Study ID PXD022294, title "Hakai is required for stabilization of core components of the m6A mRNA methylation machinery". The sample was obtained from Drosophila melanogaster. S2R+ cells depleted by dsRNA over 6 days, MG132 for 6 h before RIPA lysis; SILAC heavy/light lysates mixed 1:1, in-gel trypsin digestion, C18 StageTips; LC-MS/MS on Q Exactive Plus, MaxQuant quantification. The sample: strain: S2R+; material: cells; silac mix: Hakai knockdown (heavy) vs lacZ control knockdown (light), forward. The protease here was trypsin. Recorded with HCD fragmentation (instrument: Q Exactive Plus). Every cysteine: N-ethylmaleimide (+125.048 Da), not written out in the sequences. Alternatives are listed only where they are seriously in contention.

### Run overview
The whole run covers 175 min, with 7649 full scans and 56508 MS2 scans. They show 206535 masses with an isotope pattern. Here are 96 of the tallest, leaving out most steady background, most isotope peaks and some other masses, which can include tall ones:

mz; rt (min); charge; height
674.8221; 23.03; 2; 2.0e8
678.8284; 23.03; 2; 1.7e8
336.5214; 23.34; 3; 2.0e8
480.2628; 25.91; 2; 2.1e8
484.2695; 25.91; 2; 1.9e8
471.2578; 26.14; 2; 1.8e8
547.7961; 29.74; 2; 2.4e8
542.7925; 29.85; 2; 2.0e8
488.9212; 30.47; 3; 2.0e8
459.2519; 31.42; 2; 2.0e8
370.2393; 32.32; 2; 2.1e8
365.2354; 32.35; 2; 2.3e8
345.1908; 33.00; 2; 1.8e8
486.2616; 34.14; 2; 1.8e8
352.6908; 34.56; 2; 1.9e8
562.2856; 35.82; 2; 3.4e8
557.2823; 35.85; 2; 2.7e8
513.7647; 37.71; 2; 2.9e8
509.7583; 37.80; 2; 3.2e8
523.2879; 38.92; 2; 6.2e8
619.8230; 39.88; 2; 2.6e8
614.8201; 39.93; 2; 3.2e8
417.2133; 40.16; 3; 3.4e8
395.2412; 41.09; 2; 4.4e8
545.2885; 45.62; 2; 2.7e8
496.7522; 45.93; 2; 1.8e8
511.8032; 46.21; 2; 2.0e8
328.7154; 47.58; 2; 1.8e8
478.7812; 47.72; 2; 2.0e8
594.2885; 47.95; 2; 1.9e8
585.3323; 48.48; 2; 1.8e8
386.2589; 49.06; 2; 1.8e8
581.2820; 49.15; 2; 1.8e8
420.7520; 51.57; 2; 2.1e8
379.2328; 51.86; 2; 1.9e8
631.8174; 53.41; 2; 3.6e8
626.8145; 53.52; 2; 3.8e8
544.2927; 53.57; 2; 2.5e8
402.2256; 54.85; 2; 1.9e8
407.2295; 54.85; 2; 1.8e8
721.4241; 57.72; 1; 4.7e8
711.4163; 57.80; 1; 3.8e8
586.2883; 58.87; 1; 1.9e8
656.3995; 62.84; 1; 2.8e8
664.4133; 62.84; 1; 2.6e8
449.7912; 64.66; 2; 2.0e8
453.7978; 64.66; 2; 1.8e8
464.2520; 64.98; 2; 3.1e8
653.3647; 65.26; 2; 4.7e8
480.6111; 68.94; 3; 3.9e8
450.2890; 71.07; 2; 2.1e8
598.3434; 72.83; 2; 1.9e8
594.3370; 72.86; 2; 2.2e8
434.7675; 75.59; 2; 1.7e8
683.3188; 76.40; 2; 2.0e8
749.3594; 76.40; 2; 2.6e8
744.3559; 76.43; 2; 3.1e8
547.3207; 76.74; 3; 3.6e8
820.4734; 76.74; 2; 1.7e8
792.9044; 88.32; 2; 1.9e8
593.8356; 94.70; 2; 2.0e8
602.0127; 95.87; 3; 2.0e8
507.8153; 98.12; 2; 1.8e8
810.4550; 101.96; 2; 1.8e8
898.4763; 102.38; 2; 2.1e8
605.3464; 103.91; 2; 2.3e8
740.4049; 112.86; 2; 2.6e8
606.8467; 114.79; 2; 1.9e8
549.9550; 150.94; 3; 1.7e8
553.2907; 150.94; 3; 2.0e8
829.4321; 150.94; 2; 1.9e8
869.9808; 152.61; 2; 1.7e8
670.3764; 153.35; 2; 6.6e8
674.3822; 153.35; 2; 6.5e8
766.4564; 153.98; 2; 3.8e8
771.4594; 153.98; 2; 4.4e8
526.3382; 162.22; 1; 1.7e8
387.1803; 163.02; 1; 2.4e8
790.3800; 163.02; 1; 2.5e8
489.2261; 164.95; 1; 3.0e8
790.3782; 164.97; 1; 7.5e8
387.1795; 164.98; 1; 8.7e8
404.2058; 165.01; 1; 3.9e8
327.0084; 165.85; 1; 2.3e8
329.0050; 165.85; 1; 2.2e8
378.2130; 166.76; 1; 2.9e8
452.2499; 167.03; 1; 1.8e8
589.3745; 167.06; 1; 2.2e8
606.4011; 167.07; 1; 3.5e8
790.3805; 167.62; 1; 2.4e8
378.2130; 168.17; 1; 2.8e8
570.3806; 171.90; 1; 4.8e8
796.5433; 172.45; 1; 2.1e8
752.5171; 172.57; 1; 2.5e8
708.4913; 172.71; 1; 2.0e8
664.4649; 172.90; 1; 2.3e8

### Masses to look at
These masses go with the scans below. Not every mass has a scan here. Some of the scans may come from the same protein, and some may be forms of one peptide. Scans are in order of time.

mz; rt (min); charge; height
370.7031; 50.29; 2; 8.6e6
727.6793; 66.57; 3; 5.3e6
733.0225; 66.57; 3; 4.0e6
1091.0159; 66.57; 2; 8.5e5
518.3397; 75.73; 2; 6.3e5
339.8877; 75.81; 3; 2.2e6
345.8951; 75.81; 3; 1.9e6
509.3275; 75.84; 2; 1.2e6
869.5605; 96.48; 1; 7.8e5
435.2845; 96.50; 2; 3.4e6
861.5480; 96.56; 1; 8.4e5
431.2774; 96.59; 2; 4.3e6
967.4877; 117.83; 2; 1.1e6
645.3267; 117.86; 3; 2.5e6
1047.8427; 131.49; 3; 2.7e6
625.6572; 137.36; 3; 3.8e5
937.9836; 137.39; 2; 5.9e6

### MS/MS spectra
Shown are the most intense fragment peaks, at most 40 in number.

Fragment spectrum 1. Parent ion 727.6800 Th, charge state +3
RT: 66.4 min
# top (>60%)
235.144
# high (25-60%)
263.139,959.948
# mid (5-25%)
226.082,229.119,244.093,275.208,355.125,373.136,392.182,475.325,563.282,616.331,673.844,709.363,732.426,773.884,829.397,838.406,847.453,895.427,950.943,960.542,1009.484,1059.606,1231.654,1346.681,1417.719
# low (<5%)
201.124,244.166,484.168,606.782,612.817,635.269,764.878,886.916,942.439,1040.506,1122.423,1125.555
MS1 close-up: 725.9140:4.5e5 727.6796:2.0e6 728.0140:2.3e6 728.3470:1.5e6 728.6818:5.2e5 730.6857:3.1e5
Rank 1: YVENEEADGDVLDEQSLKK [firm, 99%]
Protein: LD41978p (Dmel\CG11964, Q9VHJ7)
Peak identities: int(SL) at 201.124 | int(EN-H2O) at 226.082 | int(VE) at 229.119 | a2 at 235.144 | int(EN) at 244.093 | b2 at 263.139 | y2 at 275.208 | int(ENE-H2O) at 355.125 | int(ENE) at 373.136 | b3 at 392.182 | y4 at 475.325 | y11++ at 616.331 | b5 at 635.269 | y12++ at 673.844 | y13++ at 709.363 | y6 at 732.426 | y14-H2O++ at 764.878 | y14++ at 773.884 | y15-H2O++ at 829.397 | y15++ at 838.406 | y7 at 847.453 | y16-NH3++ at 886.916 | y16++ at 895.427 | y17-H2O++ at 950.943 | y17++ at 959.948 | y8 at 960.542 | y18++ at 1009.484 | y9 at 1059.606 | b10 at 1122.423 | y11 at 1231.654 | y12 at 1346.681 | y13 at 1417.719

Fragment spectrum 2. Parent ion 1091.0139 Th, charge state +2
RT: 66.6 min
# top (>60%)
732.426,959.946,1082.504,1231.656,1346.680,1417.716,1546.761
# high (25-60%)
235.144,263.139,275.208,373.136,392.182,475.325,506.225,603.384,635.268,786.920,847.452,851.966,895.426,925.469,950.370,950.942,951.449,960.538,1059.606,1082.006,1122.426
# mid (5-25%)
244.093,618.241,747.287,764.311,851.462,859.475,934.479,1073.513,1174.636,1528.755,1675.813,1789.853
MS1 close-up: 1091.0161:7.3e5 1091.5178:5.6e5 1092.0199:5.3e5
Same neutral mass as scan 1, in a different charge state and at about the same time. Recurring here: scan 1's y7, y8, y9, y11, y12, y13, y16++ and y17++.
Rank 1: YVENEEADGDVLDEQSLKK [firm, 99%]
Protein: LD41978p (Dmel\CG11964, Q9VHJ7)
Peak identities: a2 at 235.144 | int(EN) at 244.093 | b2 at 263.139 | y2 at 275.208 | int(ENE) at 373.136 | b3 at 392.182 | y4 at 475.325 | b4 at 506.225 | y5 at 603.384 | b5-NH3 at 618.241 | b5 at 635.268 | y6 at 732.426 | b6-NH3 at 747.287 | b6 at 764.311 | y7 at 847.452 | y16++ at 895.426 | b8 at 950.370 | y17-H2O++ at 950.942 | y17-H2O++ iso1 at 951.449 | y17++ at 959.946 | y8 at 960.538 | y9 at 1059.606 | precursor-H2O++ at 1082.006 | precursor-NH3++ at 1082.504 | b10 at 1122.426 | y10 at 1174.636 | y11 at 1231.656 | y12 at 1346.680 | y13 at 1417.716 | y14-H2O at 1528.755 | y14 at 1546.761 | y15 at 1675.813 | y16 at 1789.853

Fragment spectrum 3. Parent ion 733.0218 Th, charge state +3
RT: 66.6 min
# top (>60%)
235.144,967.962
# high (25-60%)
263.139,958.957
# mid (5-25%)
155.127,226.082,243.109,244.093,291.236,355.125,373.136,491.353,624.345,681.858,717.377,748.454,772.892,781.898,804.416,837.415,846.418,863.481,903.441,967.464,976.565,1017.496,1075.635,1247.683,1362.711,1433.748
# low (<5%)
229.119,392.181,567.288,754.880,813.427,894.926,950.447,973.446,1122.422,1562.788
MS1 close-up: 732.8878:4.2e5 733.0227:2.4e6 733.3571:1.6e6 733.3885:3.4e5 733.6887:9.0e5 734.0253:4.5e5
Against scan 1, the neutral mass is about 16.03 Da heavier. Shared peaks include scan 1's b2, b3 and b10. Shifted by that mass: that scan's y2 to 291.236, y4 to 491.353, y6 to 748.454, y7 to 863.481, y8 to 976.565.
Rank 1: YVENEEADGDVLDEQSLK(+8)K(+8) [firm, 99%]
Protein: LD41978p (Dmel\CG11964, Q9VHJ7)
Peak identities: y1 at 155.127 | int(EN-H2O) at 226.082 | int(VE) at 229.119 | a2 at 235.144 | int(EN) at 244.093 | b2 at 263.139 | y2 at 291.236 | int(ENE-H2O) at 355.125 | int(ENE) at 373.136 | b3 at 392.181 | y4 at 491.353 | y11++ at 624.345 | y12++ at 681.858 | y13++ at 717.377 | y6 at 748.454 | y14-H2O++ at 772.892 | y14++ at 781.898 | y15-H2O++ at 837.415 | y15++ at 846.418 | y7 at 863.481 | y16-NH3++ at 894.926 | y16++ at 903.441 | y17-H2O++ at 958.957 | y17++ at 967.962 | y8 at 976.565 | y18++ at 1017.496 | y9 at 1075.635 | b10 at 1122.422 | y11 at 1247.683 | y12 at 1362.711 | y13 at 1433.748 | y14 at 1562.788

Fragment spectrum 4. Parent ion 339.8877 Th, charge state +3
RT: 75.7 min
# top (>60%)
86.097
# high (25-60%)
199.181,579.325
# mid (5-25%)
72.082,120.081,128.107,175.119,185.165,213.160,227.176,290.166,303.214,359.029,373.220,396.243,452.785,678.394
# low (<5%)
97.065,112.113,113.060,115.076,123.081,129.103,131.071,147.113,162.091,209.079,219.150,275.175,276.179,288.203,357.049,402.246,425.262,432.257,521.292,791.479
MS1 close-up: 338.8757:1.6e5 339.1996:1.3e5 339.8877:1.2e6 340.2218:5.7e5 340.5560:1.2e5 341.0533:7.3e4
Rank 1: LILVFEKR [firm, 99%]
Protein: LD41978p (Dmel\CG11964, Q9VHJ7)
Peak identities: imm. V at 72.082 | imm. L/I at 86.097 | imm. F at 120.081 | y1 at 175.119 | int(LV-CO) at 185.165 | a2 at 199.181 | int(LV) at 213.160 | b2 at 227.176 | y4++ at 290.166 | y2 at 303.214 | y6++ at 396.243 | y3 at 432.257 | y7++ at 452.785 | y4 at 579.325 | y5 at 678.394 | y6 at 791.479

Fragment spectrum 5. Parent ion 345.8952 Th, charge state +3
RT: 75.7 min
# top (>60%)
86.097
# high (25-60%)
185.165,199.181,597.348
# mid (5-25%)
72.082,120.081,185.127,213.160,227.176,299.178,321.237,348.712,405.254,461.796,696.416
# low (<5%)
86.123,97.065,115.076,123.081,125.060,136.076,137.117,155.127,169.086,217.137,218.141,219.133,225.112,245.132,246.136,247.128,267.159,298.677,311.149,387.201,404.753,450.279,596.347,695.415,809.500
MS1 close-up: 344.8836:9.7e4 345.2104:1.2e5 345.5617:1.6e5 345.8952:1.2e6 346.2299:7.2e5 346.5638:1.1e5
Relative to scan 4, this peptide measures about 18.02 Da heavier. Shared peaks include scan 4's b2. Shifted by that mass, divided by the ion's charge: that scan's y2 to 321.237, y3 to 450.279, y4 to 597.348, y4++ to 299.178, y5 to 696.416.
Rank 1: LILVFEK(+8)R(+10) [firm, 99%]
Protein: LD41978p (Dmel\CG11964, Q9VHJ7)
Peak identities: imm. V at 72.082 | imm. L/I at 86.097 | imm. F at 120.081 | y1 at 185.127 | int(LV-CO) at 185.165 | a2 at 199.181 | int(LV) at 213.160 | b2 at 227.176 | y4++ at 299.178 | y2 at 321.237 | y5++ at 348.712 | y6++ at 405.254 | y3 at 450.279 | y7++ at 461.796 | y4 at 597.348 | y5 at 696.416 | y6 at 809.500

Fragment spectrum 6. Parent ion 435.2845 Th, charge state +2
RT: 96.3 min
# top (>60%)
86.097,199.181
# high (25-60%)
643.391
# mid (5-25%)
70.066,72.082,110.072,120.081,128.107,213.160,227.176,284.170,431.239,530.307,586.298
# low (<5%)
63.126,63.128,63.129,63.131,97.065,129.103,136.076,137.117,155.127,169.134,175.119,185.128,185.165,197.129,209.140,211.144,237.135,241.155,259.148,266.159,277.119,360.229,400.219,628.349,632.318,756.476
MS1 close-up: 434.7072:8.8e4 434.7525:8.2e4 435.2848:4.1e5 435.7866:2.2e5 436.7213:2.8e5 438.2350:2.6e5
Relative to scan 4, this peptide measures about 148.09 Da lighter. The peaks in common include scan 4's b2. Shifted by that mass: that scan's y2 to 155.127 (y1 here), y3 to 284.170 (y2 here), y4 to 431.239 (y3 here), y5 to 530.307 (y4 here), y6 to 643.391 (y5 here).
Rank 1: LILVFEK(+8) [firm, 99%]
Protein: LD41978p (Dmel\CG11964, Q9VHJ7)
Peak identities: imm. V at 72.082 | imm. L/I at 86.097 | imm. F at 120.081 | y1-H2O at 137.117 | y1 at 155.127 | int(LV-CO) at 185.165 | a2 at 199.181 | int(LV) at 213.160 | b2 at 227.176 | y2-H2O at 266.159 | int(FE) at 277.119 | y2 at 284.170 | int(LVF) at 360.229 | y3 at 431.239 | y4 at 530.307 | y5 at 643.391 | y6 at 756.476

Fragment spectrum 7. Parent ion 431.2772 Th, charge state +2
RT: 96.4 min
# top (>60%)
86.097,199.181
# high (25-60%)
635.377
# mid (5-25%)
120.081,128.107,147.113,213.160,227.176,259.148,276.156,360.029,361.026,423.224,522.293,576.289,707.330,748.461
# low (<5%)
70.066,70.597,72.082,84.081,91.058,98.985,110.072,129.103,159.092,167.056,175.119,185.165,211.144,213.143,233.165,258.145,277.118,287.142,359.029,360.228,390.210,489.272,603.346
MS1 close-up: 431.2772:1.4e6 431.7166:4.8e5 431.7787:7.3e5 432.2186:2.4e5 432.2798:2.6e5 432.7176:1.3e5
Compared with scan 6, the neutral mass is about 8.01 Da lighter. The peaks in common include scan 6's b2. Shifted by that mass: that scan's y1 to 147.113, y2 to 276.156, y3 to 423.224, y4 to 522.293, y5 to 635.377.
Rank 1: LILVFEK [firm, 99%]
Protein: LD41978p (Dmel\CG11964, Q9VHJ7)
Peak identities: imm. V at 72.082 | imm. K-NH3 at 84.081 | imm. L/I at 86.097 | imm. F at 120.081 | y1-H2O at 129.103 | y1 at 147.113 | int(LV-CO) at 185.165 | a2 at 199.181 | int(LV) at 213.160 | b2 at 227.176 | y2-H2O at 258.145 | y2 at 276.156 | int(FE) at 277.118 | int(LVF) at 360.228 | y3 at 423.224 | int(LVFE) at 489.272 | y4 at 522.293 | y5 at 635.377 | y6 at 748.461

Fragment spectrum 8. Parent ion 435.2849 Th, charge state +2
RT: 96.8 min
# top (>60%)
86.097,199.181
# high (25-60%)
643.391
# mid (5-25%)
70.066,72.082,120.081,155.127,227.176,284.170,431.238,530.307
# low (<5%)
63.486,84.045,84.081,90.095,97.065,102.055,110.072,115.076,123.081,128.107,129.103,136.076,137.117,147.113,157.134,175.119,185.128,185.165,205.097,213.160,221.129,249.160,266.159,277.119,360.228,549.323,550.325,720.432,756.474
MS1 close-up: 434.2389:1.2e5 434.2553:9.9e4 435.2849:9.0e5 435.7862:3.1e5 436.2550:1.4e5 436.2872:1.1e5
The same precursor as scan 6 and at about the same time. Shared peaks include that scan's b2, y1, y2, y3, y4, y5 and y6.
Rank 1: LILVFEK(+8) [firm, 99%]
Protein: LD41978p (Dmel\CG11964, Q9VHJ7)
Peak identities: imm. V at 72.082 | imm. E-H2O at 84.045 | imm. L/I at 86.097 | imm. E at 102.055 | imm. F at 120.081 | y1-H2O at 137.117 | y1 at 155.127 | int(LV-CO) at 185.165 | a2 at 199.181 | int(LV) at 213.160 | b2 at 227.176 | y2-H2O at 266.159 | int(FE) at 277.119 | y2 at 284.170 | int(LVF) at 360.228 | y3 at 431.238 | y4 at 530.307 | y5 at 643.391 | y6 at 756.474

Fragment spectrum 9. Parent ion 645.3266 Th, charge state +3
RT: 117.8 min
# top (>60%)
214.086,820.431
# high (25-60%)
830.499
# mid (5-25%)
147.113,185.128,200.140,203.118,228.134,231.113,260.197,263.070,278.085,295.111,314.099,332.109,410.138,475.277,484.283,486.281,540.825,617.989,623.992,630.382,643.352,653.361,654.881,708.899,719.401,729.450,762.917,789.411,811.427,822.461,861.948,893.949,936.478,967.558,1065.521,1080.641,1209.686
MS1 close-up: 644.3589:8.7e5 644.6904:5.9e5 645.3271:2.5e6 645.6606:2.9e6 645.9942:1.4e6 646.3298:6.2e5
Rank 1: FM(ox)DSEVELHTVIQELK [firm, 99%]
Protein: LD41978p (Dmel\CG11964, Q9VHJ7)
Peak identities: y1 at 147.113 | b2-CH4SO at 231.113 | y2 at 260.197 | int(M(ox)D) at 263.070 | b2 at 295.111 | int(DSE-H2O) at 314.099 | int(DSE) at 332.109 | b3 at 410.138 | y8-H2O++ at 475.277 | y8++ at 484.283 | y9++ at 540.825 | precursor-CH4SO+++ at 623.992 | y5 at 630.382 | y11++ at 654.881 | y12++ at 719.401 | y6 at 729.450 | y13++ at 762.917 | y14-H2O++ at 811.427 | y14++ at 820.431 | y7 at 830.499 | y15-CH4SO++ at 861.948 | y15++ at 893.949 | y8 at 967.558 | y9 at 1080.641 | y10 at 1209.686

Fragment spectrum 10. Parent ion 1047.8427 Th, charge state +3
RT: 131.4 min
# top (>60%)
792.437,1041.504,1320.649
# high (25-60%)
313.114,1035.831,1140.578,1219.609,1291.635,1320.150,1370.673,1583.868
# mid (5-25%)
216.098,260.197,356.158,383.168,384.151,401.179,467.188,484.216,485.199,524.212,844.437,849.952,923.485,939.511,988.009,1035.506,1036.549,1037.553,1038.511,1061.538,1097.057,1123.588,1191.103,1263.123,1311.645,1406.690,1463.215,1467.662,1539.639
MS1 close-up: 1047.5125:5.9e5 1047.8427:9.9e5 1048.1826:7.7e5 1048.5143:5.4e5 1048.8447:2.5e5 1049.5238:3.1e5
Rank 1: QSGGATGGSGTSAFEFDPELTEEERLNILK as its M+1 isotope [firm, 99%]
Protein: LD41978p (Dmel\CG11964, Q9VHJ7)
Peak identities: b2 at 216.098 | y2 at 260.197 | b4-NH3 at 313.114 | b5-H2O at 383.168 | b5-NH3 at 384.151 | b5 at 401.179 | b6-H2O at 484.216 | b6-NH3 at 485.199 | y13++ at 792.437 | y14++ at 849.952 | y15++ at 923.485 | y16++ at 988.009 | precursor-H2O+++ at 1041.504 | y17++ at 1061.538 | y18++ at 1097.057 | y19++ at 1140.578 | y20++ at 1191.103 | y21++ at 1219.609 | y22++ at 1263.123 | y23++ at 1291.635 | y24-NH3++ at 1311.645 | y24++ at 1320.150 | y24++ iso1 at 1320.649 | y25++ at 1370.673 | y28++ at 1463.215 | b17-H2O at 1539.639 | y13 at 1583.868

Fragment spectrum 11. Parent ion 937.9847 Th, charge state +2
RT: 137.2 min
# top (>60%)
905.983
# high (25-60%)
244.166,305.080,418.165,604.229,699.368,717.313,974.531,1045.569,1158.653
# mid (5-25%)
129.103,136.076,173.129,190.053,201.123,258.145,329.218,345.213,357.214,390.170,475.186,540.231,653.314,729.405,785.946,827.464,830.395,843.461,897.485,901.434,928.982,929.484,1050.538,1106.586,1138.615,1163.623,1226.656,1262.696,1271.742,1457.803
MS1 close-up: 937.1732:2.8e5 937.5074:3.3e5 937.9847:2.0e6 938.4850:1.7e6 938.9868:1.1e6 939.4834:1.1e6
Rank 1: (ac)-M(ox)DIGELLAFKPEQTPK [firm, 99%]
Protein: LD41978p (Dmel\CG11964, Q9VHJ7)
Peak identities: y1-H2O at 129.103 | b1 at 190.053 | y2 at 244.166 | b2 at 305.080 | y3 at 345.213 | a3 at 390.170 | b3 at 418.165 | b4 at 475.186 | b5-CH4SO at 540.231 | b5 at 604.229 | b6-CH4SO at 653.314 | y6 at 699.368 | b6 at 717.313 | y13++ at 729.405 | y14++ at 785.946 | y7 at 827.464 | b7 at 830.395 | y15++ at 843.461 | b8 at 901.434 | precursor-CH4SO++ at 905.983 | precursor-H2O++ at 928.982 | precursor-H2O++ iso1 at 929.484 | y8 at 974.531 | y9 at 1045.569 | y10 at 1158.653 | y11 at 1271.742 | y13 at 1457.803

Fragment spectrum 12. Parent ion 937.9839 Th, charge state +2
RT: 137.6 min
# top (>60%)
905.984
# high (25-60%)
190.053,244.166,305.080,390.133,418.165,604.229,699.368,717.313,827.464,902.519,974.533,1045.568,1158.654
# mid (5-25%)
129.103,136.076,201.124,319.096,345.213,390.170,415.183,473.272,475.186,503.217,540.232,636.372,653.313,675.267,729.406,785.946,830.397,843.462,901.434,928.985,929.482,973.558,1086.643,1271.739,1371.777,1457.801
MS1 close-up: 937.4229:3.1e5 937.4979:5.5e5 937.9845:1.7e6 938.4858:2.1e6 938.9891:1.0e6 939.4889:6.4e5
Same precursor as scan 11 and at about the same time. Shared peaks include that scan's y8, y9, y10, y11, y13, y13++, y14++ and y15++.
Rank 1: (ac)-M(ox)DIGELLAFKPEQTPK [firm, 99%]
Protein: LD41978p (Dmel\CG11964, Q9VHJ7)
Peak identities: y1-H2O at 129.103 | b1 at 190.053 | y2 at 244.166 | b2 at 305.080 | y3 at 345.213 | a3 at 390.170 | int(DIGE) at 415.183 | b3 at 418.165 | y4 at 473.272 | b4 at 475.186 | b5-CH4SO at 540.232 | b5 at 604.229 | y11++ at 636.372 | b6-CH4SO at 653.313 | y6 at 699.368 | b6 at 717.313 | y13++ at 729.406 | y14++ at 785.946 | y7 at 827.464 | b7 at 830.397 | y15++ at 843.462 | b8 at 901.434 | precursor-CH4SO++ at 905.984 | precursor-H2O++ at 928.985 | precursor-H2O++ iso1 at 929.482 | y8 at 974.533 | y9 at 1045.568 | y10 at 1158.654 | y11 at 1271.739 | y13 at 1457.801

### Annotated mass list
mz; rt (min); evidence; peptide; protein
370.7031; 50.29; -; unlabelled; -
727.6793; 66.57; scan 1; YVENEEADGDVLDEQSLKK; LD41978p (Q9VHJ7)
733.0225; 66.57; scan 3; YVENEEADGDVLDEQSLK(+8)K(+8); LD41978p (Q9VHJ7)
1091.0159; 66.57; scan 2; YVENEEADGDVLDEQSLKK; LD41978p (Q9VHJ7)
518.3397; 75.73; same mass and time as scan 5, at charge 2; LILVFEK(+8)R(+10); LD41978p (Q9VHJ7)
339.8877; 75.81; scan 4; LILVFEKR; LD41978p (Q9VHJ7)
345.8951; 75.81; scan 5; LILVFEK(+8)R(+10); LD41978p (Q9VHJ7)
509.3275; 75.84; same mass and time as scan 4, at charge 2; LILVFEKR; LD41978p (Q9VHJ7)
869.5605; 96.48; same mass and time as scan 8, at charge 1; LILVFEK(+8); LD41978p (Q9VHJ7)
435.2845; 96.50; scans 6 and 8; LILVFEK(+8); LD41978p (Q9VHJ7)
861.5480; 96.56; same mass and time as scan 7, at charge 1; LILVFEK; LD41978p (Q9VHJ7)
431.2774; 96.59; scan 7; LILVFEK; LD41978p (Q9VHJ7)
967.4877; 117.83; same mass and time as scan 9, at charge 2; FM(ox)DSEVELHTVIQELK; LD41978p (Q9VHJ7)
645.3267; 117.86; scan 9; FM(ox)DSEVELHTVIQELK; LD41978p (Q9VHJ7)
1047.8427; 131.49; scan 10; QSGGATGGSGTSAFEFDPELTEEERLNILK as its M+1 isotope; LD41978p (Q9VHJ7)
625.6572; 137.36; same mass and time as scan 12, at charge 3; (ac)-M(ox)DIGELLAFKPEQTPK; LD41978p (Q9VHJ7)
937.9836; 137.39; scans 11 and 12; (ac)-M(ox)DIGELLAFKPEQTPK; LD41978p (Q9VHJ7)

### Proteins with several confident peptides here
- Scans 1, 2, 3, 4, 5, 6, 7, 8, 9, 10, 11 and 12: 6 peptides of LD41978p (Dmel\CG11964, Q9VHJ7). These scans cover residues 1-16, 60-116 and 134-149 of its 581 residues.